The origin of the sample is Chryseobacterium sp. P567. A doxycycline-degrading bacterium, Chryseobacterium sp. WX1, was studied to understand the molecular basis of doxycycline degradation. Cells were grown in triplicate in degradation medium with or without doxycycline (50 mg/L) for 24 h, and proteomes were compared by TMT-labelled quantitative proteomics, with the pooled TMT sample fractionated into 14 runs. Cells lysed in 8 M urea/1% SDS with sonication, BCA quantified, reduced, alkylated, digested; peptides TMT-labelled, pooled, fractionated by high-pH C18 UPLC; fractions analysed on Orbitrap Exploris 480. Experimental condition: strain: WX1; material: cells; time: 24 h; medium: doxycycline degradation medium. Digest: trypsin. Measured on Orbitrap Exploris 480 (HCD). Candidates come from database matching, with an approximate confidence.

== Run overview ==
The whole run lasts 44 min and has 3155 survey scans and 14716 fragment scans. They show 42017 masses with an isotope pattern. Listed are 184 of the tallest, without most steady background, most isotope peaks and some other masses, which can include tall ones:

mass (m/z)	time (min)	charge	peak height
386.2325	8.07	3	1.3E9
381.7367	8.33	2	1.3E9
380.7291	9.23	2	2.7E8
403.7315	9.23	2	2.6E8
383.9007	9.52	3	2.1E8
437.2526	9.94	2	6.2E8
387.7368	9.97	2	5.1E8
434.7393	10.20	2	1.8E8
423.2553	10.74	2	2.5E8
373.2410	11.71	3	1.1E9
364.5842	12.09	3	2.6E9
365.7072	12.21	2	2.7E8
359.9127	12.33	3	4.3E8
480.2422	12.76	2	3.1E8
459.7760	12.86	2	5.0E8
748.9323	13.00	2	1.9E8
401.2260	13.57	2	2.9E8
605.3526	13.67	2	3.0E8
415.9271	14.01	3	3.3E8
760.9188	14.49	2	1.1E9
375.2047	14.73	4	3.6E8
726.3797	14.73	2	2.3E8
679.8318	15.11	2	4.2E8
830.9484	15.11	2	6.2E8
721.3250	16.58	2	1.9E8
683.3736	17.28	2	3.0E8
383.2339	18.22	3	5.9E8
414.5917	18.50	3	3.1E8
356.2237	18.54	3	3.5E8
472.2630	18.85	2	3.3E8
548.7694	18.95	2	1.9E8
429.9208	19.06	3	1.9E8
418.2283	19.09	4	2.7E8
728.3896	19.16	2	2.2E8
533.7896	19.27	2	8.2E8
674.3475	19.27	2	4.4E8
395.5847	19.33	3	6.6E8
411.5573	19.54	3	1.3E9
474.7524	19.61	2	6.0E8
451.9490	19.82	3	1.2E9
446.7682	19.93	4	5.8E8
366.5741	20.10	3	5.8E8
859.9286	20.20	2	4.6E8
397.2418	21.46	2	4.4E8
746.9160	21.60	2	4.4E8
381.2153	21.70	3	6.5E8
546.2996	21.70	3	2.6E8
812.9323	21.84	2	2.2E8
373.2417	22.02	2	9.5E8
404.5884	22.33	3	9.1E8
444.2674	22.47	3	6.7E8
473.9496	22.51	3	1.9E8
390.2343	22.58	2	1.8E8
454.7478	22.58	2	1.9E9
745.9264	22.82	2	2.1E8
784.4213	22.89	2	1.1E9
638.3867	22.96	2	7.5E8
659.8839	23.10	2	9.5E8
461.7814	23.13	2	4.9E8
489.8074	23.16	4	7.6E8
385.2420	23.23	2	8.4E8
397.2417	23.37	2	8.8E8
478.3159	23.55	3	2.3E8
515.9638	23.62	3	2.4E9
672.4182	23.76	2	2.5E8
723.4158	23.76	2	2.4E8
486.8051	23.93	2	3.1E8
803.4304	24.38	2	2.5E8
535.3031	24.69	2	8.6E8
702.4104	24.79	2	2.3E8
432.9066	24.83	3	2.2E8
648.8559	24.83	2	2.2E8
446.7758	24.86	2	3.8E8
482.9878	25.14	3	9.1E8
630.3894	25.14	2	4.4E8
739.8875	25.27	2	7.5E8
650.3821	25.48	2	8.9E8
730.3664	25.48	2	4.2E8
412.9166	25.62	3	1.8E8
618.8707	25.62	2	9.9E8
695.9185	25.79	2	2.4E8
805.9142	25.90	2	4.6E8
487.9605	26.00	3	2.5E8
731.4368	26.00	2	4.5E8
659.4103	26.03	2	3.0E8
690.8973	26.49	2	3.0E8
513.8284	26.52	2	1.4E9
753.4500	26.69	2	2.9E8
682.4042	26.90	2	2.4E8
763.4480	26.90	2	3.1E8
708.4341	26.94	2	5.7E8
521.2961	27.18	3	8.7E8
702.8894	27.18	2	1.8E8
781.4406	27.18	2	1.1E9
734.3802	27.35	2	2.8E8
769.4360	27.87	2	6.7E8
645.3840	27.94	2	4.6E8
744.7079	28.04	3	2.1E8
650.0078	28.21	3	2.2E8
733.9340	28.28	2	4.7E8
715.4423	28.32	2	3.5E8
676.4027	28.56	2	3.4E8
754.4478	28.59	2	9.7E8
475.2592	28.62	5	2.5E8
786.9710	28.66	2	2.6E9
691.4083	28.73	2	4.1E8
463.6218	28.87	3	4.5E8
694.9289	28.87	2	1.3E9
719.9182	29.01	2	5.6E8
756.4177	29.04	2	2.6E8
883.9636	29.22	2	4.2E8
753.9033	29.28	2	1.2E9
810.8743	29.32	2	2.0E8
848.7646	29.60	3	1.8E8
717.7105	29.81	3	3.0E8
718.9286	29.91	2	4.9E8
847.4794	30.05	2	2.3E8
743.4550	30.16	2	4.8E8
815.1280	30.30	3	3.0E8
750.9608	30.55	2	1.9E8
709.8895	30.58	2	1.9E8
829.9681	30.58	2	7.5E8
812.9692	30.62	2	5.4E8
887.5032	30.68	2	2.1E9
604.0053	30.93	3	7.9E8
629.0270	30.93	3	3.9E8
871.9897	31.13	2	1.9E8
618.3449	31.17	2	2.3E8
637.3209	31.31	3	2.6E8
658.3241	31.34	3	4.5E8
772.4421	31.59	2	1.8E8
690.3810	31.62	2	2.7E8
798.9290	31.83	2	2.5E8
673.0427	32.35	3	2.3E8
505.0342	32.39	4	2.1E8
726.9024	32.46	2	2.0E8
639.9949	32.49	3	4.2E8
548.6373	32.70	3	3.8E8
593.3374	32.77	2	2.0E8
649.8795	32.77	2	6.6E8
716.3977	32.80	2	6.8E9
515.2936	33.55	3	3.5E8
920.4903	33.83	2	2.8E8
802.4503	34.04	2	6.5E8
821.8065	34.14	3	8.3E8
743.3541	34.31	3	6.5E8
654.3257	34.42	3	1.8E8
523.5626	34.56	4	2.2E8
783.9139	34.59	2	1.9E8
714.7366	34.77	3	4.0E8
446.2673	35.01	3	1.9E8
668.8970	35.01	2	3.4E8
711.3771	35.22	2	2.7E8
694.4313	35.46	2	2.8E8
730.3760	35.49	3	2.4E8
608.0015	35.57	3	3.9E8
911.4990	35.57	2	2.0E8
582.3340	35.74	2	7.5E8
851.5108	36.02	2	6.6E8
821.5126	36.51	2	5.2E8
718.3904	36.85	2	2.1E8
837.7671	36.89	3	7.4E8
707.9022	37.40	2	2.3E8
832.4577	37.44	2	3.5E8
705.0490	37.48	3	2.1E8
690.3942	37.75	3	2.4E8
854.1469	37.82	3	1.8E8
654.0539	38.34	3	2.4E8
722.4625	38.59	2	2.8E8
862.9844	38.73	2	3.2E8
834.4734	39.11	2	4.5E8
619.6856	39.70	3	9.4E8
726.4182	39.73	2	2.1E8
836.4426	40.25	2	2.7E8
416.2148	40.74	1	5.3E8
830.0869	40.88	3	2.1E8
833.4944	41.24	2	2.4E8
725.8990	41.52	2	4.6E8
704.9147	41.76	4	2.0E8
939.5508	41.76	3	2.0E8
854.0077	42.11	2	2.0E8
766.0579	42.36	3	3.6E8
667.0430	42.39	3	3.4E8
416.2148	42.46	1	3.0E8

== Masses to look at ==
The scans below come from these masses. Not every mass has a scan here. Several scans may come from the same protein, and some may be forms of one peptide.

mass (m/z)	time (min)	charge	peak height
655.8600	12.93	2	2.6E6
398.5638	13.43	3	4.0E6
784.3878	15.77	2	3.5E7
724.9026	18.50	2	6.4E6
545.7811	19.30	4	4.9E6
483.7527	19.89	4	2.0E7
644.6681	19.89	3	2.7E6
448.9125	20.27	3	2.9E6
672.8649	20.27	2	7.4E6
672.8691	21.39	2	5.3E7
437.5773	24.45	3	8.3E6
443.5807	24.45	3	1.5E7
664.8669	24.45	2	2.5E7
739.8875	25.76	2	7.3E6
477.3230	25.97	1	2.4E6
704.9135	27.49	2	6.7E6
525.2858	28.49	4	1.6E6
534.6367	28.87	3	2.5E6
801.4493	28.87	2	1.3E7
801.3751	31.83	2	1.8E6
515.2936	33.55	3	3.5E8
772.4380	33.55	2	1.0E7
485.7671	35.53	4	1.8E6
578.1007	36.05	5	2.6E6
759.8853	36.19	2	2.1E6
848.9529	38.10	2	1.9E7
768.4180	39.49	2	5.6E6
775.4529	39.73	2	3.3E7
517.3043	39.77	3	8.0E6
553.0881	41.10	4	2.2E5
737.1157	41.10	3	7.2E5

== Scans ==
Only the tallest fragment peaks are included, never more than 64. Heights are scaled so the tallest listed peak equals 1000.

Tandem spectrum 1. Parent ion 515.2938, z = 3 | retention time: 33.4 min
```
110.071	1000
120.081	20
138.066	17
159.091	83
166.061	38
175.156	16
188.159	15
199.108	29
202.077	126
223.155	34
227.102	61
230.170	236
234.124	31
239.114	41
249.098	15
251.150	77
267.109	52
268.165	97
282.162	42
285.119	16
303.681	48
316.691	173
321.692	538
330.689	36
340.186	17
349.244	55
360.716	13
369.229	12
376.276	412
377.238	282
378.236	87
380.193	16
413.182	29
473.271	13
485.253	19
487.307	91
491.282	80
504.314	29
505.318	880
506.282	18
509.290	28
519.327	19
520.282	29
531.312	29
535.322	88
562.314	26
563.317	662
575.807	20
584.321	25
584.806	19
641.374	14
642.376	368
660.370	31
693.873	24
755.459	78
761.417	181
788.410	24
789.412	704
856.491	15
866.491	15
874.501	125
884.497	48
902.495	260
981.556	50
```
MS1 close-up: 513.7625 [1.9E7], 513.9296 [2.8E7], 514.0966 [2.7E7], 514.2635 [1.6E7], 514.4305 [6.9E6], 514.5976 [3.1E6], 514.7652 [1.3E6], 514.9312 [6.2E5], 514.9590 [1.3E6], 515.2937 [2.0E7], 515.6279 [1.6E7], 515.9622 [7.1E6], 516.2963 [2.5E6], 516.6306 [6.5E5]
Fragment annotation: y1 +K[TMT6plex] = 376.276, y2 +E = 505.318, y3 +H = 642.376, y3++ = 321.692, y4 +L = 755.459, y4++ = 378.236, y5 +E = 884.497, y6 +P = 981.556, y6++ = 491.282, y7++ +W = 584.321, b1 +[TMT6plex]-F = 377.238, b2 +W = 563.317, b3 +P = 660.370, b4 +E = 789.412, b5 +L = 902.495, b6++ +H = 520.282, b7++ +E = 584.806, y2-H2O = 487.307, y4-H2O++ = 369.229, y5-H2O = 866.491, a1 = 349.244, a2 = 535.322, a4 = 761.417, a5 = 874.501, parent-H2O+++ = 509.290, internal PE-CO = 199.108, internal LH-CO = 223.155, internal PE = 227.102, internal HE-CO = 239.114, internal HE-H2O = 249.098, internal LH = 251.150, internal HE = 267.109, internal PEL = 340.186, internal ELH = 380.193, internal WPE = 413.182, immonium H = 110.071, immonium F = 120.081, immonium W = 159.091, tag ion = 230.170
Candidates: {"[TMT6plex]-FWPELHEK[TMT6plex]": "99%"}

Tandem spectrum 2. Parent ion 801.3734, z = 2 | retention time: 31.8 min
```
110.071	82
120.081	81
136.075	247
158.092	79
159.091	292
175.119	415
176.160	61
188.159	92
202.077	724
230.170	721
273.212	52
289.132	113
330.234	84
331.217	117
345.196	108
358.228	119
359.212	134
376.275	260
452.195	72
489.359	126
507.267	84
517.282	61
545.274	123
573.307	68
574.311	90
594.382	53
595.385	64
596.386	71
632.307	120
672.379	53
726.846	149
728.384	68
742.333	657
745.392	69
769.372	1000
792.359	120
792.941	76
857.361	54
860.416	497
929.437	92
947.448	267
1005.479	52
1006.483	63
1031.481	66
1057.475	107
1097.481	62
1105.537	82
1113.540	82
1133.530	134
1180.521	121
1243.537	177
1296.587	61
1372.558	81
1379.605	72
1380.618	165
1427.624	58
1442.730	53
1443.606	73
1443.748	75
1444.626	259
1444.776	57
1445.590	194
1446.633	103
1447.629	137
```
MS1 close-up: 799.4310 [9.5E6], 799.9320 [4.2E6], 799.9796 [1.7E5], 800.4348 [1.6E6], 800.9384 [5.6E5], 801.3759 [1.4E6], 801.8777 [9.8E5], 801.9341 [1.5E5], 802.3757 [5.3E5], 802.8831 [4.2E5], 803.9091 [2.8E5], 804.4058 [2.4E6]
Fragment annotation: y1 +R = 175.119, y5 = 742.333, y6 +N[Deamidated] = 857.361, y8 +TV = 1057.475, y10 +GE = 1243.537, b1 +[TMT6plex]-E = 359.212, b3 +GE = 545.274, b5 +TV = 745.392, b6 +N[Deamidated] = 860.416, b7 +S = 947.448, b8 +W = 1133.530, b10 +FM[Oxidation] = 1427.624, y1-NH3 = 158.092, y3-NH3 = 452.195, b7-H2O = 929.437, a1 = 331.217, a3 = 517.282, a8 = 1105.537, parent-CH4SO++ = 769.372, immonium F = 120.081, immonium W = 159.091, tag ion = 230.170
Candidates: {"[TMT6plex]-EGETVN[Deamidated]SWFM[Oxidation]R": "50%", "[TMT6plex]-EGETVN[Deamidated]SW[Oxidation]FMR": "45%"}

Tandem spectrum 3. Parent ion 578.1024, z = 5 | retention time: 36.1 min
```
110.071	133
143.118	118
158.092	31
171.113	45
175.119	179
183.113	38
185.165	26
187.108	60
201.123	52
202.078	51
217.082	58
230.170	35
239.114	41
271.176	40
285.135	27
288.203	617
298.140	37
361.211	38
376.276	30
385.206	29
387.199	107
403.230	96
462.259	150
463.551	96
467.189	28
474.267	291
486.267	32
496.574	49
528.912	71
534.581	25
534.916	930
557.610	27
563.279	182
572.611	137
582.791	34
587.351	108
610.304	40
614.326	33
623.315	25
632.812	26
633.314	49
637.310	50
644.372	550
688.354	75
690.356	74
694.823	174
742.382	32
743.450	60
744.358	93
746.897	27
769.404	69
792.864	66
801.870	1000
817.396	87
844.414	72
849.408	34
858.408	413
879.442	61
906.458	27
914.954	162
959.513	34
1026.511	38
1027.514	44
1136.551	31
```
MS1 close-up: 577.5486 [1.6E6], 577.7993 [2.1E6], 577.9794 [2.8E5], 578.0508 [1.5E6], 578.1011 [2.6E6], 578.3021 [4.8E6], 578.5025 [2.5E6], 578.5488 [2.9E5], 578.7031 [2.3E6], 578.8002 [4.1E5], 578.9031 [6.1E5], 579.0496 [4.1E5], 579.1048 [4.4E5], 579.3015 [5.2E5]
Fragment annotation: y1 +R = 175.119, y2 +L = 288.203, y3 +D = 403.230, y4 +A = 474.267, y5 +L = 587.351, y6 +G = 644.372, y9 +TDV = 959.513, b5 = 769.404, b5++ = 385.206, b6 +H = 906.458, b8 +TE = 1136.551, b9++ +H = 637.310, b10++ +D = 694.823, b10+++ = 463.551, b11++ +V = 744.358, b11+++ = 496.574, b12++ +D = 801.870, b12+++ = 534.916, b13++ +I = 858.408, b13+++ = 572.611, b14++ +L = 914.954, b14+++ = 610.304, y1-NH3 = 158.092, y2-NH3 = 271.176, b12-H2O++ = 792.864, b13-H2O++ = 849.408, internal GL-CO = 143.118, internal GL = 171.113, internal VT-H2O = 183.113, internal VT = 201.123, internal TD = 217.082, internal HT = 239.114, internal HDVD = 467.189, immonium H = 110.071, tag ion = 230.170
Candidates: {"[TMT6plex]-VSHTDHTEHDVDILVTDVGLADLR": "99%"}

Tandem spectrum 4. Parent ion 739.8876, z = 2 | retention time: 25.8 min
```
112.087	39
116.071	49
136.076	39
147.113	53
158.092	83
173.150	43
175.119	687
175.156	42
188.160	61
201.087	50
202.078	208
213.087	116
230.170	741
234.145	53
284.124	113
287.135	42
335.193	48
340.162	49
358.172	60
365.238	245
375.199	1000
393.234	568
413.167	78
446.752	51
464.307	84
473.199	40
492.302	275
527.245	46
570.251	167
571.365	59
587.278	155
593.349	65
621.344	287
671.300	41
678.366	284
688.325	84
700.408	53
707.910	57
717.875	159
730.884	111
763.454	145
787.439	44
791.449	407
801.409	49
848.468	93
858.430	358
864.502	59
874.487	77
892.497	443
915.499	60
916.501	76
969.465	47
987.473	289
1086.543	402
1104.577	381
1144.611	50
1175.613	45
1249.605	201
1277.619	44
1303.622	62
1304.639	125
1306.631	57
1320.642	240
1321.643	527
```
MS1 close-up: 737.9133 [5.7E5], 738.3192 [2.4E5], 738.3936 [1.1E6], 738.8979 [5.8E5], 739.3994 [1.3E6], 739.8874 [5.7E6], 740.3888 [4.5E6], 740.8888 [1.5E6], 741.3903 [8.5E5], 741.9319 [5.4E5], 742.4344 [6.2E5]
Fragment annotation: y1 +R = 175.119, y3 +AE = 375.199, y5 +PD = 587.278, y6 +T = 688.325, y7 +L = 801.409, y8 +G = 858.430, y9 +E = 987.473, y10 +V = 1086.543, b1 +[TMT6plex]-Y = 393.234, b2 +V = 492.302, b3 +E = 621.344, b4 +G = 678.366, b5 +L = 791.449, b6 +T = 892.497, b8 +PD = 1104.577, b9 +A = 1175.613, y1-NH3 = 158.092, y2-NH3 = 287.135, y3-NH3 = 358.172, y4-NH3 = 473.199, y5-NH3 = 570.251, y6-NH3 = 671.300, y9-H2O = 969.465, b6-H2O = 874.487, a1 = 365.238, a2 = 464.307, a3 = 593.349, a5 = 763.454, a6 = 864.502, parent-H2O++ = 730.884, internal AE = 201.087, internal PD = 213.087, internal PDA = 284.124, internal PDAE = 413.167, immonium R-NH3 = 112.087, immonium Y = 136.076, tag ion = 230.170
Candidates: {"[TMT6plex]-YVEGLTPDAER": "99%"}

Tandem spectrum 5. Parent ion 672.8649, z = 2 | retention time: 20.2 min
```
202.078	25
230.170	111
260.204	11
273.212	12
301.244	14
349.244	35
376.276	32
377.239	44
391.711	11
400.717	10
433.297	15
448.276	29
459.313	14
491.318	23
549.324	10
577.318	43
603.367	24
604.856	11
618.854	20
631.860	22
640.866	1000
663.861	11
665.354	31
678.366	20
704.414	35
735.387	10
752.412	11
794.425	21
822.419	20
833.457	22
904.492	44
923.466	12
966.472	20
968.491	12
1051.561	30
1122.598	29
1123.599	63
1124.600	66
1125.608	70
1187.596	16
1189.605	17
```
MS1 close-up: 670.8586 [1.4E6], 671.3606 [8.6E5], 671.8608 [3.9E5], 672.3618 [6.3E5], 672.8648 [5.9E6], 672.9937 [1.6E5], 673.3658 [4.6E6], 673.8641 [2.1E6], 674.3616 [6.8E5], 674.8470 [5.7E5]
Fragment annotation: y1 +K[TMT6plex] = 376.276, y7 = 968.491, b1 +[TMT6plex]-F = 377.239, b2 +A = 448.276, b3 +E = 577.318, b4 +T = 678.366, b5 +G = 735.387, b6 +S = 822.419, y2-CH4SO = 459.313, y4-CH4SO = 603.367, y5-CH4SO = 704.414, y6-CH4SO = 833.457, y7-CH4SO = 904.492, a1 = 349.244, a3 = 549.324, a6 = 794.425, parent-CH4SO++ = 640.866, parent-H2O++ = 663.861, tag ion = 230.170
Candidates: {"[TMT6plex]-FAETGSM[Oxidation]K[TMT6plex]": "90%"}

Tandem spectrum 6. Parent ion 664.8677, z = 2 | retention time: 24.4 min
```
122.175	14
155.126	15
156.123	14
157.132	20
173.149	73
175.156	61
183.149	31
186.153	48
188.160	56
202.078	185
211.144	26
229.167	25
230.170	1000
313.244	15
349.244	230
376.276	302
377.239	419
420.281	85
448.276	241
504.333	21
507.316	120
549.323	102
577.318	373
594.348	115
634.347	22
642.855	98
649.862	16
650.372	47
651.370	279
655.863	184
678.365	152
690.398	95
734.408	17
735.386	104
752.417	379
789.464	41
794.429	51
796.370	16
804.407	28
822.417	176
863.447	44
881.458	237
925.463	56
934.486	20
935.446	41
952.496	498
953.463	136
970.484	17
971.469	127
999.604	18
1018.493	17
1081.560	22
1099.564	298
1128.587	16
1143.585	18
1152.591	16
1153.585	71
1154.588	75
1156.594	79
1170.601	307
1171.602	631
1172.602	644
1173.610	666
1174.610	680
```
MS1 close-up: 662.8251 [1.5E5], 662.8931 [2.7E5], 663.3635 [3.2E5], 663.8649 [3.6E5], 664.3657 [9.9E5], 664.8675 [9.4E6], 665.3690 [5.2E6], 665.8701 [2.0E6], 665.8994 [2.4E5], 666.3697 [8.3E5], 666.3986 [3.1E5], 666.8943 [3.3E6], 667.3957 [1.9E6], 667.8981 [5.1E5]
Compared with scan 5, this peptide measures about 15.99 Da lighter. Recurring here: that scan's b1, b2, b3, b4, b5, b6 and y1. Moved by the same mass: scan 5's y7 to 952.496.
Fragment annotation: y1 +K[TMT6plex] = 376.276, y2 +M = 507.316, y3 +S = 594.348, y4 +G = 651.370, y5 +T = 752.417, y6 +E = 881.458, y7 +A = 952.496, b1 +[TMT6plex]-F = 377.239, b2 +A = 448.276, b3 +E = 577.318, b4 +T = 678.365, b5 +G = 735.386, b6 +S = 822.417, b7 +M = 953.463, y4-NH3 = 634.347, y5-H2O = 734.408, y6-H2O = 863.447, y7-H2O = 934.486, b6-H2O = 804.407, b7-H2O = 935.446, a1 = 349.244, a2 = 420.281, a3 = 549.323, a4 = 650.372, a6 = 794.429, a7 = 925.463, parent-H2O++ = 655.863, tag ion = 230.170
Candidates: {"[TMT6plex]-FAETGSMK[TMT6plex]": "99%"}

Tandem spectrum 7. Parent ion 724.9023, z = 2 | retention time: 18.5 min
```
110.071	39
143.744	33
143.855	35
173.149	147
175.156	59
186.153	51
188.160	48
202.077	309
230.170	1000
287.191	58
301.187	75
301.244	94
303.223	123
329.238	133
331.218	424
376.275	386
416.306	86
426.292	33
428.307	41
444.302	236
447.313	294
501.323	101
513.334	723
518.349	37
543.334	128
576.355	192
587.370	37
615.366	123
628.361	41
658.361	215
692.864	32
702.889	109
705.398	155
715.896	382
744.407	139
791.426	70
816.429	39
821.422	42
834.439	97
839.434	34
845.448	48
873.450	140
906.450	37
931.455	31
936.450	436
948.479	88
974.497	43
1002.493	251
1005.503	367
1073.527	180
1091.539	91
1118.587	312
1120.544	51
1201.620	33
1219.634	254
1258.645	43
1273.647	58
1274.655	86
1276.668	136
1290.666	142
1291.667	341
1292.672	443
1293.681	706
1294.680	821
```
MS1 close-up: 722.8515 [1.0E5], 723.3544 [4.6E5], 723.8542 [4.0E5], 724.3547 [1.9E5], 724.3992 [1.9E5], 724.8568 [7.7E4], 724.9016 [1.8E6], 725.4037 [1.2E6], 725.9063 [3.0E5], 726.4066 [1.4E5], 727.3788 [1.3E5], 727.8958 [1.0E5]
Fragment annotation: y1 +K[TMT6plex] = 376.275, y2 +A = 447.313, y3 +E = 576.355, y4 +E = 705.398, y5 +E = 834.439, y6 +N = 948.479, y7 +G = 1005.503, y8 +L = 1118.587, b1 +[TMT6plex]-T = 331.218, b2 +L = 444.302, b3 +G = 501.323, b4 +N = 615.366, b5 +E = 744.407, b6 +E = 873.450, b7 +E = 1002.493, b8 +A = 1073.527, y5-H2O = 816.429, y6-NH3 = 931.455, b2-H2O = 426.292, a1 = 303.223, a2 = 416.306, a4 = 587.370, a7 = 974.497, parent-H2O++ = 715.896, tag ion = 230.170
Candidates: {"[TMT6plex]-TLGNEEEAK[TMT6plex]": "99%"}

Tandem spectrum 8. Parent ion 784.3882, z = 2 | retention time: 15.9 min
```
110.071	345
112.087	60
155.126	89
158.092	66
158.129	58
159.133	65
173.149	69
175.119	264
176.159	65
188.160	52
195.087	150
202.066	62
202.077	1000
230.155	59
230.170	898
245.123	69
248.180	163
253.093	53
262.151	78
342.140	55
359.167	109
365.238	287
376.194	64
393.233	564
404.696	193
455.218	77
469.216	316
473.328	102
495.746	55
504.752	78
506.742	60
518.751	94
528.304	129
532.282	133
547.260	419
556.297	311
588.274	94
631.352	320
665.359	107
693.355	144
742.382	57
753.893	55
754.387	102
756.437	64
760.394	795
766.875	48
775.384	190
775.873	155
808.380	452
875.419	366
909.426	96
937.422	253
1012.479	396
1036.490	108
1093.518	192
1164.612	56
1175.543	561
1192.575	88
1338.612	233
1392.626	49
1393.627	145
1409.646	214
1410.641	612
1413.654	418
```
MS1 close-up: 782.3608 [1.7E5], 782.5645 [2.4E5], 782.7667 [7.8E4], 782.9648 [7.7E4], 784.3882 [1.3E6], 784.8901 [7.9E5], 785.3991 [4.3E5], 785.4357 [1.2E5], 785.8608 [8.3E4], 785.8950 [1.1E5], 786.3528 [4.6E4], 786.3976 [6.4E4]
Fragment annotation: y1 +R = 175.119, y2 +S = 262.151, y3 +N = 376.194, y5 +GV = 532.282, y6 +V = 631.352, y7 +E = 760.394, y8 +D = 875.419, y9 +H = 1012.479, y9++ = 506.742, y10 +Y = 1175.543, y10++ = 588.274, b1 +[TMT6plex]-Y = 393.233, b2 +Y = 556.297, b3 +H = 693.355, b4 +D = 808.380, b5 +E = 937.422, b5++ = 469.216, b6 +V = 1036.490, b6++ = 518.751, b7 +G = 1093.518, b7++ = 547.260, b8 +V = 1192.575, y1-NH3 = 158.092, y2-NH3 = 245.123, y3-NH3 = 359.167, y7-H2O = 742.382, a1 = 365.238, a2 = 528.304, a3 = 665.359, a5 = 909.426, parent-H2O++ = 775.384, parent-NH3++ = 775.873, internal HD = 253.093, immonium H = 110.071, immonium R-NH3 = 112.087, tag ion = 230.170
Candidates: {"[TMT6plex]-YYHDEVGVNSR": "99%"}

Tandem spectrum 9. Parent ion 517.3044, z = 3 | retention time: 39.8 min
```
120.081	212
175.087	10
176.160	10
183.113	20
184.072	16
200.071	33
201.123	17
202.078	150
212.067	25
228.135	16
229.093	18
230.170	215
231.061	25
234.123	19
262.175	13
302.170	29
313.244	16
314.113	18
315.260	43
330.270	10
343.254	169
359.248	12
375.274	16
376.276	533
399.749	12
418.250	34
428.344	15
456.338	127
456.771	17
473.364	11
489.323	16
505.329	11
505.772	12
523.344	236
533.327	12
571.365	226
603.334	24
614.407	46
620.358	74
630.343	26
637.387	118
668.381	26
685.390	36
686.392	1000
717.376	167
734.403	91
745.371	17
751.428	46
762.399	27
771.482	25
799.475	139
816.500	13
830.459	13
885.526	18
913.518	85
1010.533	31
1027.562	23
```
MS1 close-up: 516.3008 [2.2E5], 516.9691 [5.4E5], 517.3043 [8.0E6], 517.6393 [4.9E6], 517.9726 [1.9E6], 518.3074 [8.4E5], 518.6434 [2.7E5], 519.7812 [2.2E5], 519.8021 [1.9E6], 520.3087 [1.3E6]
Fragment annotation: y1 +K[TMT6plex] = 376.276, y2 +F = 523.344, y2++ = 262.175, y3 +N = 637.387, y4 +N = 751.428, b1 +[TMT6plex]-L = 343.254, b2 +L = 456.338, b3 +D = 571.365, b4 +D = 686.392, b5 +L = 799.475, b6 +N = 913.518, b7 +N = 1027.562, y1-NH3 = 359.248, y2-H2O = 505.329, y3-NH3 = 620.358, y4-NH3 = 734.403, b4-H2O = 668.381, b7-NH3 = 1010.533, a1 = 315.260, a2 = 428.344, a5 = 771.482, a6 = 885.526, internal LN = 228.135, internal NN = 229.093, internal DD = 231.061, immonium F = 120.081, tag ion = 230.170
Candidates: {"[TMT6plex]-LLDDLNNFK[TMT6plex]": "99%"}

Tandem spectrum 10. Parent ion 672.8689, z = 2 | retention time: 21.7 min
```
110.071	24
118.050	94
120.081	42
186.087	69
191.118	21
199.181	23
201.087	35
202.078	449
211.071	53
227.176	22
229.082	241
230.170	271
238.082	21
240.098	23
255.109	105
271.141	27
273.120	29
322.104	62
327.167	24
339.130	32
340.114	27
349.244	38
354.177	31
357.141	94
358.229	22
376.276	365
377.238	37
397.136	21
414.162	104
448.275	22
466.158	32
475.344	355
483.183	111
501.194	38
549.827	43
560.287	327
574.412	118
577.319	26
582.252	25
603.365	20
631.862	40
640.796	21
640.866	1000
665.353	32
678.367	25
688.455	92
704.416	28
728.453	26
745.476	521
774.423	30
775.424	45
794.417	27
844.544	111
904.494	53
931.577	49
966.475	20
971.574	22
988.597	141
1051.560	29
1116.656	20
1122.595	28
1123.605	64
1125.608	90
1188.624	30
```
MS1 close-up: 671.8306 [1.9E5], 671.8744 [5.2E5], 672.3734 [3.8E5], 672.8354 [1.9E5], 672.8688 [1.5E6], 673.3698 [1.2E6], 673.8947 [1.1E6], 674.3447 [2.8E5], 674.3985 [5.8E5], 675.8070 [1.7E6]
Same precursor as scan 5. Recurring here: scan 5's b1, b2, b3, b4 and y1.
Fragment annotation: y1 +K[TMT6plex] = 376.276, b1 +[TMT6plex]-F = 377.238, b2 +A = 448.275, b3 +E = 577.319, b4 +T = 678.367, y4-CH4SO = 603.365, y5-CH4SO = 704.416, y7-CH4SO = 904.494, a1 = 349.244, parent-CH4SO++ = 640.866, immonium F = 120.081, tag ion = 230.170
Candidates: {"[TMT6plex]-FAETGSM[Oxidation]K[TMT6plex]": "90%"}

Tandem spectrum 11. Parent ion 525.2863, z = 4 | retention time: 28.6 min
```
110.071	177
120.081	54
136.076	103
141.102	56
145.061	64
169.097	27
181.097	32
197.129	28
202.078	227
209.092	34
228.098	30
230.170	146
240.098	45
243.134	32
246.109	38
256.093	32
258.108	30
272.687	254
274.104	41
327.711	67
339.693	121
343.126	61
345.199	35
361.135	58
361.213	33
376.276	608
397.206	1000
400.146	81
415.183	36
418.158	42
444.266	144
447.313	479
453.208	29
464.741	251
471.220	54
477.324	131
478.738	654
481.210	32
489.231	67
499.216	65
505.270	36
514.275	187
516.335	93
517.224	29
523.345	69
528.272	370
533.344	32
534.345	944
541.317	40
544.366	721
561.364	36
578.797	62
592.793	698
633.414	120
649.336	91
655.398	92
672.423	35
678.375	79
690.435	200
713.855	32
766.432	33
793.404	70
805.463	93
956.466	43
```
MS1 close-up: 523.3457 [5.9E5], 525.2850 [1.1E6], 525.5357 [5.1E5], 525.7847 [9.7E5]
Fragment annotation: y1 +K[TMT6plex] = 376.276, y2 +A = 447.313, y3 +P = 544.366, y3++ = 272.687, y4 +Q = 672.423, b1 +[TMT6plex]-D = 345.199, b2 +V = 444.266, b3 +P = 541.317, b4 +H = 678.375, b4++ = 339.693, b5 +D = 793.404, b5++ = 397.206, b6 +Y = 956.466, b6++ = 478.738, b7++ +V = 528.272, b8++ +E = 592.793, b9++ +L = 649.336, b10++ +E = 713.855, y4-NH3 = 655.398, internal PA-CO = 141.102, internal PA = 169.097, internal VP = 197.129, internal EQ-H2O = 240.098, internal EL = 243.134, internal EQ = 258.108, immonium H = 110.071, immonium Y = 136.076, tag ion = 230.170
Candidates: {"[TMT6plex]-DVPHDYVELEQPAK[TMT6plex]": "99%"}

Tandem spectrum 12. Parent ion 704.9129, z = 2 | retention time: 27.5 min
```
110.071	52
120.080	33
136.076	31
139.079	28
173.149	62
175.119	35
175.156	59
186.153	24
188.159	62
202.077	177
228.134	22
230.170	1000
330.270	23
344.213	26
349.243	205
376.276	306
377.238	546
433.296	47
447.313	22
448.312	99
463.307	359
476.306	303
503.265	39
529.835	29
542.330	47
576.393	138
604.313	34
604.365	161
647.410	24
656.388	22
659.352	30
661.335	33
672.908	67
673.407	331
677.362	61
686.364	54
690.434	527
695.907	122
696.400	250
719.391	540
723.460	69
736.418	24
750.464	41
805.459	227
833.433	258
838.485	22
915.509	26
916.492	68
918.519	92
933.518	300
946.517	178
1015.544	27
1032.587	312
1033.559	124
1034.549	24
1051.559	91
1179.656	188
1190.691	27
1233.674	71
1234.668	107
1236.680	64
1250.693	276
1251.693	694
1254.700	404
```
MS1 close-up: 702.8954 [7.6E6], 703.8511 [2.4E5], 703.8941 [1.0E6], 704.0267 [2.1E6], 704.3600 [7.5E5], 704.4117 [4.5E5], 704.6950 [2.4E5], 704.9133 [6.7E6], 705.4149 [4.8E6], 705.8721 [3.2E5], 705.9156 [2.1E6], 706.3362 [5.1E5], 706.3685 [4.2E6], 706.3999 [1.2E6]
Fragment annotation: y1 +K[TMT6plex] = 376.276, y2 +S = 463.307, y3 +I = 576.393, y4 +N = 690.434, y5 +D = 805.459, y6 +Q = 933.518, y7 +V = 1032.587, b1 +[TMT6plex]-F = 377.238, b2 +V = 476.306, b3 +Q = 604.365, b4 +D = 719.391, b5 +N = 833.433, b6 +I = 946.517, b7 +S = 1033.559, y4-NH3 = 673.407, y6-H2O = 915.509, y6-NH3 = 916.492, b7-H2O = 1015.544, a1 = 349.243, a2 = 448.312, a6 = 918.519, parent-H2O++ = 695.907, parent-NH3++ = 696.400, internal VQ = 228.134, immonium F = 120.080, tag ion = 230.170
Candidates: {"[TMT6plex]-FVQDNISK[TMT6plex]": "99%"}

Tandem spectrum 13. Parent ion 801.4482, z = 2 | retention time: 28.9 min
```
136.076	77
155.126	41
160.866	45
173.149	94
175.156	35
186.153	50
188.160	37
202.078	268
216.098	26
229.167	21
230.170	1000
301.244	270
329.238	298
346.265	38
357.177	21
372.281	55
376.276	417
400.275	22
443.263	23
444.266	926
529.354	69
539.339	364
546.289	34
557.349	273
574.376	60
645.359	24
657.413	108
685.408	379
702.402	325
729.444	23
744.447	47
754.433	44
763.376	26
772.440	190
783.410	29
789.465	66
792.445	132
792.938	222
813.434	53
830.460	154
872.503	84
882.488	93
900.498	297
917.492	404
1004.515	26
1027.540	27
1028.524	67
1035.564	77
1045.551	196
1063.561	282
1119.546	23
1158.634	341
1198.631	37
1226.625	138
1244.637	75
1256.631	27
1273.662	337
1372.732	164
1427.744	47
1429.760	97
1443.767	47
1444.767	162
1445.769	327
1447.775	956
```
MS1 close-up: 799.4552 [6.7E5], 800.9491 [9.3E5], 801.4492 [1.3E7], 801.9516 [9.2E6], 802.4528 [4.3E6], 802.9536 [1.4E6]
Fragment annotation: y1 +K[TMT6plex] = 376.276, y2 +Y = 539.339, y3 +Y = 702.402, y4 +Q = 830.460, y5 +S = 917.492, y6 +Q = 1045.551, y7 +L = 1158.634, y8 +D = 1273.662, b1 +[TMT6plex]-V = 329.238, b2 +D = 444.266, b3 +L = 557.349, b4 +Q = 685.408, b5 +S = 772.440, b6 +Q = 900.498, b7 +Y = 1063.561, b8 +Y = 1226.625, y4-NH3 = 813.434, y6-H2O = 1027.540, y6-NH3 = 1028.524, y8-NH3 = 1256.631, b5-H2O = 754.433, b6-H2O = 882.488, a1 = 301.244, a3 = 529.354, a4 = 657.413, a5 = 744.447, a6 = 872.503, a7 = 1035.564, a8 = 1198.631, parent-H2O++ = 792.445, parent-NH3++ = 792.938, internal QS = 216.098, internal DLQ = 357.177, immonium Y = 136.076, tag ion = 230.170
Candidates: {"[TMT6plex]-VDLQSQYYK[TMT6plex]": "99%"}

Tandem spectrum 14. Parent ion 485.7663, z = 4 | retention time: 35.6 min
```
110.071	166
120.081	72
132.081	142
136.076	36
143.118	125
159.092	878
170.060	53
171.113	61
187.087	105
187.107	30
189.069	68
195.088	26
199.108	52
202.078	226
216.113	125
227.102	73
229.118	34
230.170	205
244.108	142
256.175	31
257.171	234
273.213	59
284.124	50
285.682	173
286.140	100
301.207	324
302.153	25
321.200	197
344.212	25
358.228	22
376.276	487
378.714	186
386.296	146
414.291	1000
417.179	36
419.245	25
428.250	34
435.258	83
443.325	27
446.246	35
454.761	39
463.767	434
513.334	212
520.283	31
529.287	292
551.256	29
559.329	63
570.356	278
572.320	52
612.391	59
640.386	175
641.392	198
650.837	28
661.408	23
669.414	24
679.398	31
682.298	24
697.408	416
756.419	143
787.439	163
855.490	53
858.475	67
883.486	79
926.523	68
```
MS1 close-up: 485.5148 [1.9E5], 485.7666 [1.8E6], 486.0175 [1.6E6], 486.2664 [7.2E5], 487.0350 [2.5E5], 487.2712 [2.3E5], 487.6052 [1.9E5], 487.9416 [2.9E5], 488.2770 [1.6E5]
Fragment annotation: y1 +K[TMT6plex] = 376.276, y2 +H = 513.334, y2++ = 257.171, y3 +G = 570.356, y3++ = 285.682, y4 +A = 641.392, y4++ = 321.200, y5 +D = 756.419, y5++ = 378.714, y6++ +L = 435.258, y7 +G = 926.523, y7++ = 463.767, y8++ +M = 529.287, y10++ +GW = 650.837, b1 +[TMT6plex]-A = 301.207, b2 +I = 414.291, b4 +PE = 640.386, b5 +G = 697.408, b6 +W = 883.486, y7-H2O++ = 454.761, y8-H2O++ = 520.283, b5-H2O = 679.398, a1 = 273.213, a2 = 386.296, a4 = 612.391, a5 = 669.414, a6 = 855.490, internal GL-CO = 143.118, internal GL = 171.113, internal MG = 189.069, internal GH = 195.088, internal PE-CO = 199.108, internal GW-CO = 216.113, internal PE = 227.102, internal LD = 229.118, internal GW = 244.108, internal PEG = 284.124, internal GLD = 286.140, internal MGL = 302.153, internal MGLD = 417.179, immonium H = 110.071, immonium W = 159.092, tag ion = 230.170
Candidates: {"[TMT6plex]-AIPEGWMGLDAGHK[TMT6plex]": "99%"}

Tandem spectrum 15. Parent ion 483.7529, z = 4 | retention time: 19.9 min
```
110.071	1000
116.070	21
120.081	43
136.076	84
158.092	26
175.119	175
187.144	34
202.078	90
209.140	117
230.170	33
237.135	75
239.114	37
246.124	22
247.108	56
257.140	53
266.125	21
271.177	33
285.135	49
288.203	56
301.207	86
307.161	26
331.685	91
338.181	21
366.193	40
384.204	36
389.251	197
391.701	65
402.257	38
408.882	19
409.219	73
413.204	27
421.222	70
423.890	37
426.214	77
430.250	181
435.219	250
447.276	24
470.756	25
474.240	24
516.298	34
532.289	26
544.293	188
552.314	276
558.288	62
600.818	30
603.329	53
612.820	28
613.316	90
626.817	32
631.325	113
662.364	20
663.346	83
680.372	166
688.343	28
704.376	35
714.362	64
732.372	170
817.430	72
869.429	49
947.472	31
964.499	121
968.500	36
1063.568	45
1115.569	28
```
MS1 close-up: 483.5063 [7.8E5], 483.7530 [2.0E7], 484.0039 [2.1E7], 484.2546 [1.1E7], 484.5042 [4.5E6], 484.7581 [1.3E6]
Fragment annotation: y1 +R = 175.119, y2 +L = 288.203, y3 +T = 389.251, y4 +Y = 552.314, y5 +Q = 680.372, y6 +H = 817.430, y6++ = 409.219, y7 +F = 964.499, y8 +V = 1063.568, y8++ = 532.289, y9++ +H = 600.818, b1 +[TMT6plex]-A = 301.207, b2 +E = 430.250, b3 +N = 544.293, b4 +S = 631.325, b5 +T = 732.372, b6 +H = 869.429, b6++ = 435.219, b7 +V = 968.500, b8 +F = 1115.569, b8++ = 558.288, b9++ +H = 626.817, y1-NH3 = 158.092, y2-NH3 = 271.177, y5-H2O = 662.364, y5-NH3 = 663.346, y5-H2O++ = 331.685, y7-NH3 = 947.472, y7-NH3++ = 474.240, b4-H2O = 613.316, b5-H2O = 714.362, b6-H2O++ = 426.214, a2 = 402.257, a3 = 516.298, a4 = 603.329, a5 = 704.376, internal HV-CO = 209.140, internal HV = 237.135, internal TH = 239.114, internal FH-CO = 257.140, internal HQ = 266.125, internal FH = 285.135, internal THV = 338.181, internal HVF = 384.204, immonium H = 110.071, immonium F = 120.081, immonium Y = 136.076, tag ion = 230.170
Candidates: {"[TMT6plex]-AENSTHVFHQYTLR": "99%"}

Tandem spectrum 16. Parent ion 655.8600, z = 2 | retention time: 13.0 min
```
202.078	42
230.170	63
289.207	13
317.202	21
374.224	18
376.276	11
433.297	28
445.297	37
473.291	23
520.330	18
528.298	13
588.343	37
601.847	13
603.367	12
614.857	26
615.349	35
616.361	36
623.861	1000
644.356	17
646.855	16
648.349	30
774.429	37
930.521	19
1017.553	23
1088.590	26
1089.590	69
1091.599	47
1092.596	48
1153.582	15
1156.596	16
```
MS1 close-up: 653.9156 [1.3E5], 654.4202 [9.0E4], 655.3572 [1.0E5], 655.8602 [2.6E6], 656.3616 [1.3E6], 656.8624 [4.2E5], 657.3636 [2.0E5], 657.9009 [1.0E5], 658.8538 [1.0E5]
Fragment annotation: y1 +K[TMT6plex] = 376.276, y2 +G = 433.297, y3 +S = 520.330, b1 +[TMT6plex]-S = 317.202, b2 +G = 374.224, b3 +V = 473.291, b5 +GN = 644.356, y4-CH4SO = 603.367, y6-CH4SO = 774.429, y8-CH4SO = 930.521, a1 = 289.207, a3 = 445.297, a5 = 616.361, parent-CH4SO++ = 623.861, parent-H2O++ = 646.855, tag ion = 230.170
Candidates: {"[TMT6plex]-SGVGNM[Oxidation]SGK[TMT6plex]": "90%"}

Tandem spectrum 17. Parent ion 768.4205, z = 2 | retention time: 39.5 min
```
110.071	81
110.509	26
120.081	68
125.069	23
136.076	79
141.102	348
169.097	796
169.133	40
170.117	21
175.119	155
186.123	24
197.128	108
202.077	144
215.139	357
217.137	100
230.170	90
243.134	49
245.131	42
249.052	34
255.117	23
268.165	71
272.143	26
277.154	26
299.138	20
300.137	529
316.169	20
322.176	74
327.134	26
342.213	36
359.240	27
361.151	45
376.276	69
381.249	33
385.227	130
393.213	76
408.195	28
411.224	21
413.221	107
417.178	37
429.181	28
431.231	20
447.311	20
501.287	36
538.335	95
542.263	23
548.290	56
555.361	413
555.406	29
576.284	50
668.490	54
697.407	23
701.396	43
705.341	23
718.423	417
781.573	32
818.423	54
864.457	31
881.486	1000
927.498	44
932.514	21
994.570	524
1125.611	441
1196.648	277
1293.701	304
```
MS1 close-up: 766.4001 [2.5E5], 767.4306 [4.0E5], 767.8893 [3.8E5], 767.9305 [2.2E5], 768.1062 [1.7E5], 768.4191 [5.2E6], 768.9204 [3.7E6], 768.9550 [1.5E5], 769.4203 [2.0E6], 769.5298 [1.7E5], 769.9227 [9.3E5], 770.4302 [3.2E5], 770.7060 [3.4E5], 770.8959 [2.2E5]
Fragment annotation: y1 +R = 175.119, y3 +AL = 359.240, y5 +PV = 555.361, y6 +Y = 718.423, y7 +Y = 881.486, y8 +I = 994.570, y9 +M = 1125.611, y10 +A = 1196.648, y11 +P = 1293.701, b2 +EI = 243.134, b4 +PA = 411.224, b5 +M = 542.263, y3-NH3 = 342.213, y5-NH3 = 538.335, y6-NH3 = 701.396, y7-NH3 = 864.457, b3-H2O = 322.176, b4-H2O = 393.213, a2 = 215.139, internal PA-CO = 141.102, internal PA = 169.097, internal PV-CO = 169.133, internal PV = 197.128, internal MI-CO = 217.137, internal MI = 245.131, internal PVA = 268.165, internal IY = 277.154, internal YY-CO = 299.138, internal PAM = 300.137, internal AMI = 316.169, internal YY = 327.134, internal PVAL = 381.249, internal MIY = 408.195, internal IPAM = 413.221, internal YPVA = 431.231, internal PAMIY = 576.284, immonium Y = 136.076
Candidates: {"EIPAMIYYPVALR": "99%"}

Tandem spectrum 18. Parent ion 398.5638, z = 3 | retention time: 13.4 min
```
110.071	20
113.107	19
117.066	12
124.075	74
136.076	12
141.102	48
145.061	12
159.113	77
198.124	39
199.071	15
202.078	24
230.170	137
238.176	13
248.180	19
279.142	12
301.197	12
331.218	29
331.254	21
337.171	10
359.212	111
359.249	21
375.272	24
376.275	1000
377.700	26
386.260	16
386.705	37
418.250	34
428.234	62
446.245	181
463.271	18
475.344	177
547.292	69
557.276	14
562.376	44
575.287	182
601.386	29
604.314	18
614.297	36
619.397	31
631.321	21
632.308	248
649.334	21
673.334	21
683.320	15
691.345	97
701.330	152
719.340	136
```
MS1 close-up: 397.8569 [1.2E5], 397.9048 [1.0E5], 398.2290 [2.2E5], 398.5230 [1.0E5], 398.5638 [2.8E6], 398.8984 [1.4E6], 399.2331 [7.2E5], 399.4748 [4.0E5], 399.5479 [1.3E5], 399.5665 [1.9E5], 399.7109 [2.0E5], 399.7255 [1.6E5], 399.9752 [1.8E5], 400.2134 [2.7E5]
Fragment annotation: y1 +K[TMT6plex] = 376.275, y2 +V = 475.344, y2++ = 238.176, y3 +S = 562.376, y4 +G = 619.397, b1 +[TMT6plex]-E = 359.212, b2 +S = 446.245, b3 +E = 575.287, b4 +G = 632.308, b5 +S = 719.340, y1-NH3 = 359.249, y4-H2O = 601.386, y4-H2O++ = 301.197, b2-H2O = 428.234, b3-H2O = 557.276, b4-H2O = 614.297, b5-H2O = 701.330, a1 = 331.218, a2 = 418.250, a3 = 547.292, a4 = 604.314, a5 = 691.345, internal GS-CO = 117.066, internal GS = 145.061, tag ion = 230.170
Candidates: {"[TMT6plex]-ESEGSVK[TMT6plex]": "99%"}

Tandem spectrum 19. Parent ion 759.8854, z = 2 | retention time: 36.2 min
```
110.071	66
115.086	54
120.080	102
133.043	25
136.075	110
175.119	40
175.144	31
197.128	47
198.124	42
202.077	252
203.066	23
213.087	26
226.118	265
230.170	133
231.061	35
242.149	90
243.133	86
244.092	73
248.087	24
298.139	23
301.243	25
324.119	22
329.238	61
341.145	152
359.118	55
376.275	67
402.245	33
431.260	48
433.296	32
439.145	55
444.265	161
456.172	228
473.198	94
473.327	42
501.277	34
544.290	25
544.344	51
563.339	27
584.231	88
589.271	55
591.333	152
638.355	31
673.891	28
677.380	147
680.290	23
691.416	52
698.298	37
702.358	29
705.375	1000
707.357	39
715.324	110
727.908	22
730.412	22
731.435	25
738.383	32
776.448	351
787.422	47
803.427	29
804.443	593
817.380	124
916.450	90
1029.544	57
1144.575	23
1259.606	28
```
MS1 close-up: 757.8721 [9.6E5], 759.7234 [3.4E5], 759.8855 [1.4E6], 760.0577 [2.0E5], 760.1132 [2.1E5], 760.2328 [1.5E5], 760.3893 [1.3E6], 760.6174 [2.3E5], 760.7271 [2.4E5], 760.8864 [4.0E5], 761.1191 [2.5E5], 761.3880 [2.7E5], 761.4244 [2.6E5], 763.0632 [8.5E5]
Fragment annotation: y6 = 715.324, b1 +[TMT6plex]-V = 329.238, b2 +D = 444.265, b3 +F = 591.333, b4 +N = 705.375, b5 +V = 804.443, b8 +PQD = 1144.575, b9 +D = 1259.606, y2-H2O = 242.149, y2-NH3 = 243.133, y6-NH3 = 698.298, b5-NH3 = 787.422, a1 = 301.243, a3 = 563.339, a4 = 677.380, a5 = 776.448, internal VP = 197.128, internal PQ-CO = 198.124, internal DD-CO = 203.066, internal PQ = 226.118, internal DD = 231.061, internal QD = 244.092, internal PQD = 341.145, internal QDD = 359.118, internal PQDD = 456.172, internal PQDDQ = 584.231, immonium F = 120.080, tag ion = 230.170
Candidates: {"[TMT6plex]-VDFNVPQDDQL": "99%"}

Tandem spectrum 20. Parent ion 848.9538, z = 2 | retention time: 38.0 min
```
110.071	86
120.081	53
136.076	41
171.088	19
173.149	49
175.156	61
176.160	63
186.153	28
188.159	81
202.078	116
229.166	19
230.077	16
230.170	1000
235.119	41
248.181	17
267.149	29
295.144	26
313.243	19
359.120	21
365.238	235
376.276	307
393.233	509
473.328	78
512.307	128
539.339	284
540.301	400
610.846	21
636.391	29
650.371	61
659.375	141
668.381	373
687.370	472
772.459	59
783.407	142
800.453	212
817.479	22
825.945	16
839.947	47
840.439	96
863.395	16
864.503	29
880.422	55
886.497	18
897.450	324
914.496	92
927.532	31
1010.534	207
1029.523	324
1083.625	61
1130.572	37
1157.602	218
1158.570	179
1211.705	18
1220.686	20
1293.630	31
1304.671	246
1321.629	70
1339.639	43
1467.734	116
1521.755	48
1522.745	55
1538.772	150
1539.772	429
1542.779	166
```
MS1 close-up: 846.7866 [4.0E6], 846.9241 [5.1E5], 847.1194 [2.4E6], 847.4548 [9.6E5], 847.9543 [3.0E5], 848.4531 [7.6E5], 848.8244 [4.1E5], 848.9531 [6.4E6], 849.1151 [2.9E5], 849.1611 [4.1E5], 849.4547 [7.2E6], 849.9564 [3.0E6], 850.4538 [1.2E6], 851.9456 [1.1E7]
Fragment annotation: y1 +K[TMT6plex] = 376.276, y2 +Y = 539.339, y3 +E = 668.381, y4 +D = 783.407, y5 +N = 897.450, y6 +I = 1010.534, y7 +F = 1157.602, y8 +F = 1304.671, b1 +[TMT6plex]-Y = 393.233, b2 +F = 540.301, b3 +F = 687.370, b4 +I = 800.453, b5 +N = 914.496, b6 +D = 1029.523, b7 +E = 1158.570, b8 +Y = 1321.629, y3-H2O = 650.371, y5-NH3 = 880.422, a1 = 365.238, a2 = 512.307, a3 = 659.375, a4 = 772.459, a5 = 886.497, a7 = 1130.572, a8 = 1293.630, parent-H2O++ = 839.947, parent-NH3++ = 840.439, internal ND = 230.077, internal FF-CO = 267.149, internal FF = 295.144, internal NDE = 359.120, immonium F = 120.081, immonium Y = 136.076, tag ion = 230.170
Candidates: {"[TMT6plex]-YFFINDEYK[TMT6plex]": "99%"}

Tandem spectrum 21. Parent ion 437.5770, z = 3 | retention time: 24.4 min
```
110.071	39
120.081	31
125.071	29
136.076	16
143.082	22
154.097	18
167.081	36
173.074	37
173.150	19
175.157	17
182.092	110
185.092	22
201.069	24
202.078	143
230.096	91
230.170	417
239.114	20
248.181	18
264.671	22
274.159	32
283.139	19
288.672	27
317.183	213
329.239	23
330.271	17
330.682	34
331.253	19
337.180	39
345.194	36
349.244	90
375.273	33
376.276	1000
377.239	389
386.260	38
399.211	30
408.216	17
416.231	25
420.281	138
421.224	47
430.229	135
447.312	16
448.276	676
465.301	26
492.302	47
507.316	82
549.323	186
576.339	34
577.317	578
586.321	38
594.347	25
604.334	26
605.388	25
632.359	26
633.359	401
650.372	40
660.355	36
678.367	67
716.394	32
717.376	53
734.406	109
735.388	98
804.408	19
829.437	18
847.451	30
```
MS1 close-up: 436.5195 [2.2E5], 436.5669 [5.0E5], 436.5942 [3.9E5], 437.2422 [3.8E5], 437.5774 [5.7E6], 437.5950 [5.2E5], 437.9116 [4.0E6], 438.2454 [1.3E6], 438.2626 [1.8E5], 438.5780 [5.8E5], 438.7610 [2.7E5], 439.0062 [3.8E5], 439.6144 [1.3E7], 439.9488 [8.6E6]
Against scan 6, this peptide measures about 18.01 Da lighter. Recurring here: that scan's b1, b2, b3, b4, b5, y1 and y2. Moved by the same mass: scan 6's b6 to 804.408, y3 to 576.339, y4 to 633.359, y5 to 734.406.
Fragment annotation: y1 +K[TMT6plex] = 376.276, y2 +M = 507.316, y3 +S[Dehydrated] = 576.339, y3++ = 288.672, y4 +G = 633.359, y4++ = 317.183, y5 +T = 734.406, b1 +[TMT6plex]-F = 377.239, b2 +A = 448.276, b3 +E = 577.317, b4 +T = 678.367, b5 +G = 735.388, b6 +S[Dehydrated] = 804.408, y5-H2O = 716.394, b4-H2O = 660.355, b5-H2O = 717.376, a1 = 349.244, a2 = 420.281, a3 = 549.323, a4 = 650.372, internal S[Dehydrated]M-CO = 173.074, internal S[Dehydrated]M = 201.069, immonium F = 120.081, tag ion = 230.170
Candidates: {"[TMT6plex]-FAETGS[Dehydrated]MK[TMT6plex]": "90%"}

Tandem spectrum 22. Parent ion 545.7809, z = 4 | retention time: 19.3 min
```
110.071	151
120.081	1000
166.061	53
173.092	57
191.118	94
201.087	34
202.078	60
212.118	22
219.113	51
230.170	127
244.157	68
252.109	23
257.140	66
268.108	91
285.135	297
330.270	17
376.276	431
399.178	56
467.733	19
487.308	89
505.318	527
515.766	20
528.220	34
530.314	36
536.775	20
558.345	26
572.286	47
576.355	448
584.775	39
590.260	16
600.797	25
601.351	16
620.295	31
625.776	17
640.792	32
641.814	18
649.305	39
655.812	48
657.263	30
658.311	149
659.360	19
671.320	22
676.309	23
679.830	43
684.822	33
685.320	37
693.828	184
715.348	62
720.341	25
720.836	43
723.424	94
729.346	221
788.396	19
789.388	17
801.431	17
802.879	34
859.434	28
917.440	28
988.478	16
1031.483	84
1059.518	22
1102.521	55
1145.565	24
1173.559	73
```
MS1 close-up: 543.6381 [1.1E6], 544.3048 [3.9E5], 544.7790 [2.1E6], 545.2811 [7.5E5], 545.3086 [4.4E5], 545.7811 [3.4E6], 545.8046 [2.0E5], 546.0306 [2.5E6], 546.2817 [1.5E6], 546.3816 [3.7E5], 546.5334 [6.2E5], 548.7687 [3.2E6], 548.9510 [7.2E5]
Fragment annotation: y1 +K[TMT6plex] = 376.276, y2 +E = 505.318, y3 +A = 576.355, y4 +F = 723.424, b2 +FH = 285.135, b3 +N = 399.178, b4 +E = 528.220, b5 +E = 657.263, b7++ +EK[TMT6plex] = 572.286, b8++ +G = 600.797, b9++ +D = 658.311, b10++ +A = 693.828, b11++ +A = 729.346, b12++ +F = 802.879, y2-H2O = 487.308, y2-H2O++ = 244.157, y3-H2O = 558.345, b9-H2O++ = 649.305, b10-H2O++ = 684.822, b10-NH3++ = 685.320, b11-H2O++ = 720.341, b11-NH3++ = 720.836, a2 = 257.140, internal AE-CO = 173.092, internal AF-CO = 191.118, internal AE = 201.087, internal AF = 219.113, internal HN = 252.109, internal K[TMT6plex]GD = 530.314, internal K[TMT6plex]GDA = 601.351, internal EK[TMT6plex]GD = 659.360, immonium H = 110.071, immonium F = 120.081, tag ion = 230.170
Candidates: {"FHNEEEK[TMT6plex]GDAAFAEK[TMT6plex]": "99%"}

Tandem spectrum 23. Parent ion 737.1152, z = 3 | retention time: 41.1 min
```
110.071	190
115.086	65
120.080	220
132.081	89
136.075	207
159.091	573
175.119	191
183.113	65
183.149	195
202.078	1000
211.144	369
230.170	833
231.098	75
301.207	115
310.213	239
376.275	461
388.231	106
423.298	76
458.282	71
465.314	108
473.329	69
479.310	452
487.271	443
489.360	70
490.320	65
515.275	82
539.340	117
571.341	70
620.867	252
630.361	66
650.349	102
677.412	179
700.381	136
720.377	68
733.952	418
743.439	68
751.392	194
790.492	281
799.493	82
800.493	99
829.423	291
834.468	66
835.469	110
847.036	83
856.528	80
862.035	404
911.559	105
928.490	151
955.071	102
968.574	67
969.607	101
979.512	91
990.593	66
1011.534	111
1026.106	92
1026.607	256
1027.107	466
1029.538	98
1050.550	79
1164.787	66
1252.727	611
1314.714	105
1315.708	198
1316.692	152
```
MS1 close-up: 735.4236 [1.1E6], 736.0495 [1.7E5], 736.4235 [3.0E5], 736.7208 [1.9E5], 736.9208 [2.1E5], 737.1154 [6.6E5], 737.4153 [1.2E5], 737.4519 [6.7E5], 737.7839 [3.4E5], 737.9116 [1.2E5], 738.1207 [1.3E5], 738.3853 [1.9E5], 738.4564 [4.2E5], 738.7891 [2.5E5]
Fragment annotation: y1 +R = 175.119, y3 +NV = 388.231, y5 +LE = 630.361, y6 +L = 743.439, y7 +L = 856.528, y8 +I = 969.607, y11 +PGE = 1252.727, y13++ +LK[TMT6plex] = 862.035, y15++ +AD = 955.071, b1 +[TMT6plex]-A = 301.207, b3 +AD = 487.271, b5++ +LK[TMT6plex] = 479.310, b8++ +PGE = 620.867, b9++ +I = 677.412, b10++ +L = 733.952, b11++ +L = 790.492, b12++ +L = 847.036, b13++ +E = 911.559, b14++ +N = 968.574, tag ion = 230.170
Candidates: {"[TMT6plex]-AADLK[TMT6plex]PGEILLLENVR": "99%"}

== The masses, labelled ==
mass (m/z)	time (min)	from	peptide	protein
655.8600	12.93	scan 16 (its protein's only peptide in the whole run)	[TMT6plex]-SGVGNM[Oxidation]SGK[TMT6plex]	apaG (rests on one peptide)
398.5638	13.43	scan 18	[TMT6plex]-ESEGSVK[TMT6plex]	rfbC
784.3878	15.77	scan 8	[TMT6plex]-YYHDEVGVNSR	DegT/DnrJ/EryC1/StrS family aminotransferase (A0A411DM19)
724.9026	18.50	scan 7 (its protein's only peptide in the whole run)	[TMT6plex]-TLGNEEEAK[TMT6plex]	Glyoxalase (A0A411DMC7) (rests on one peptide)
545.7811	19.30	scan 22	FHNEEEK[TMT6plex]GDAAFAEK[TMT6plex]	pgk
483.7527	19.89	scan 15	[TMT6plex]-AENSTHVFHQYTLR	DegT/DnrJ/EryC1/StrS family aminotransferase (A0A411DM19)
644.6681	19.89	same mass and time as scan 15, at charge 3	[TMT6plex]-AENSTHVFHQYTLR	DegT/DnrJ/EryC1/StrS family aminotransferase (A0A411DM19)
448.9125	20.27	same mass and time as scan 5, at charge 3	[TMT6plex]-FAETGSM[Oxidation]K[TMT6plex]	Succinate CoA transferase (A0A411DQ81)
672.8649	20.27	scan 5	[TMT6plex]-FAETGSM[Oxidation]K[TMT6plex]	Succinate CoA transferase (A0A411DQ81)
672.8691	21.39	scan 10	[TMT6plex]-FAETGSM[Oxidation]K[TMT6plex]	Succinate CoA transferase (A0A411DQ81)
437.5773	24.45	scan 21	[TMT6plex]-FAETGS[Dehydrated]MK[TMT6plex]	Succinate CoA transferase (A0A411DQ81)
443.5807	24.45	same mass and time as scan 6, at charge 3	[TMT6plex]-FAETGSMK[TMT6plex]	Succinate CoA transferase (A0A411DQ81)
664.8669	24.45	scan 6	[TMT6plex]-FAETGSMK[TMT6plex]	Succinate CoA transferase (A0A411DQ81)
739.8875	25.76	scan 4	[TMT6plex]-YVEGLTPDAER	Succinate dehydrogenase cytochrome b subunit (A0A411DI09)
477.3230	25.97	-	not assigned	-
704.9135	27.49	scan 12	[TMT6plex]-FVQDNISK[TMT6plex]	rfbC
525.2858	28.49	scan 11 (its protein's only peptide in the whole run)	[TMT6plex]-DVPHDYVELEQPAK[TMT6plex]	Xylosidase (A0A411DNC6) (rests on one peptide)
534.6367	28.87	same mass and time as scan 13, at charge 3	[TMT6plex]-VDLQSQYYK[TMT6plex]	DegT/DnrJ/EryC1/StrS family aminotransferase (A0A411DM19)
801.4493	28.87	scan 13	[TMT6plex]-VDLQSQYYK[TMT6plex]	DegT/DnrJ/EryC1/StrS family aminotransferase (A0A411DM19)
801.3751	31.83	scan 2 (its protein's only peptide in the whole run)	[TMT6plex]-EGETVN[Deamidated]SWFM[Oxidation]R (site uncertain)	SusC/RagA family TonB-linked outer membrane protein (A0A0N1KQY3) (rests on one peptide)
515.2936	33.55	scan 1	[TMT6plex]-FWPELHEK[TMT6plex]	Succinate dehydrogenase cytochrome b subunit (A0A411DI09)
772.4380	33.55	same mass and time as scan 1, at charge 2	[TMT6plex]-FWPELHEK[TMT6plex]	Succinate dehydrogenase cytochrome b subunit (A0A411DI09)
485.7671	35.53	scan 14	[TMT6plex]-AIPEGWMGLDAGHK[TMT6plex]	pgk
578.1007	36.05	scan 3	[TMT6plex]-VSHTDHTEHDVDILVTDVGLADLR	Succinate CoA transferase (A0A411DQ81)
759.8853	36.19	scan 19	[TMT6plex]-VDFNVPQDDQL	pgk
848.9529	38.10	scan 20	[TMT6plex]-YFFINDEYK[TMT6plex]	Transcriptional regulator (A0A411DTI5)
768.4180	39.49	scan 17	EIPAMIYYPVALR	a variant or close relative of DegT/DnrJ/EryC1/StrS family aminotransferase (A0A411DM19)
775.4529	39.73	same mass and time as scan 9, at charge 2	[TMT6plex]-LLDDLNNFK[TMT6plex]	Transcriptional regulator (A0A411DTI5)
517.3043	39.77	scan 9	[TMT6plex]-LLDDLNNFK[TMT6plex]	Transcriptional regulator (A0A411DTI5)
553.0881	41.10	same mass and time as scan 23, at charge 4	[TMT6plex]-AADLK[TMT6plex]PGEILLLENVR	pgk
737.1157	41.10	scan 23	[TMT6plex]-AADLK[TMT6plex]PGEILLLENVR	pgk

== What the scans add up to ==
- Scans 1 and 4: 2 peptides of Succinate dehydrogenase cytochrome b subunit (EU348_02080, A0A411DI09, Chryseobacterium indologenes). These scans cover residues 133-151 of its 220 residues.
- Scans 3, 5, 6, 10 and 21: 2 peptides of Succinate CoA transferase (EU348_15530, A0A411DQ81, Chryseobacterium indologenes). These scans cover residues 412-435 and 487-494 of its 503 residues.
- Scans 8, 13, 15 and 17: 4 peptides of DegT/DnrJ/EryC1/StrS family aminotransferase (EU348_09515, A0A411DM19, Chryseobacterium indologenes) or of its close relatives.
- Scans 9 and 20: 2 peptides of Transcriptional regulator (EU348_22135, A0A411DTI5, Chryseobacterium indologenes). These scans cover residues 86-94 and 111-119 of its 151 residues.
- Scans 12 and 18: 2 peptides of dTDP-4-dehydrorhamnose 3,5-epimerase (rfbC, A0AAD0YSL5, Chryseobacterium indologenes). These scans cover residues 45-52 and 141-147 of its 181 residues.
- Scans 14, 19, 22 and 23: 4 peptides of Phosphoglycerate kinase (pgk, A0A411DS32, Chryseobacterium indologenes). These scans cover residues 18-28, 102-132 and 286-299 of its 396 residues.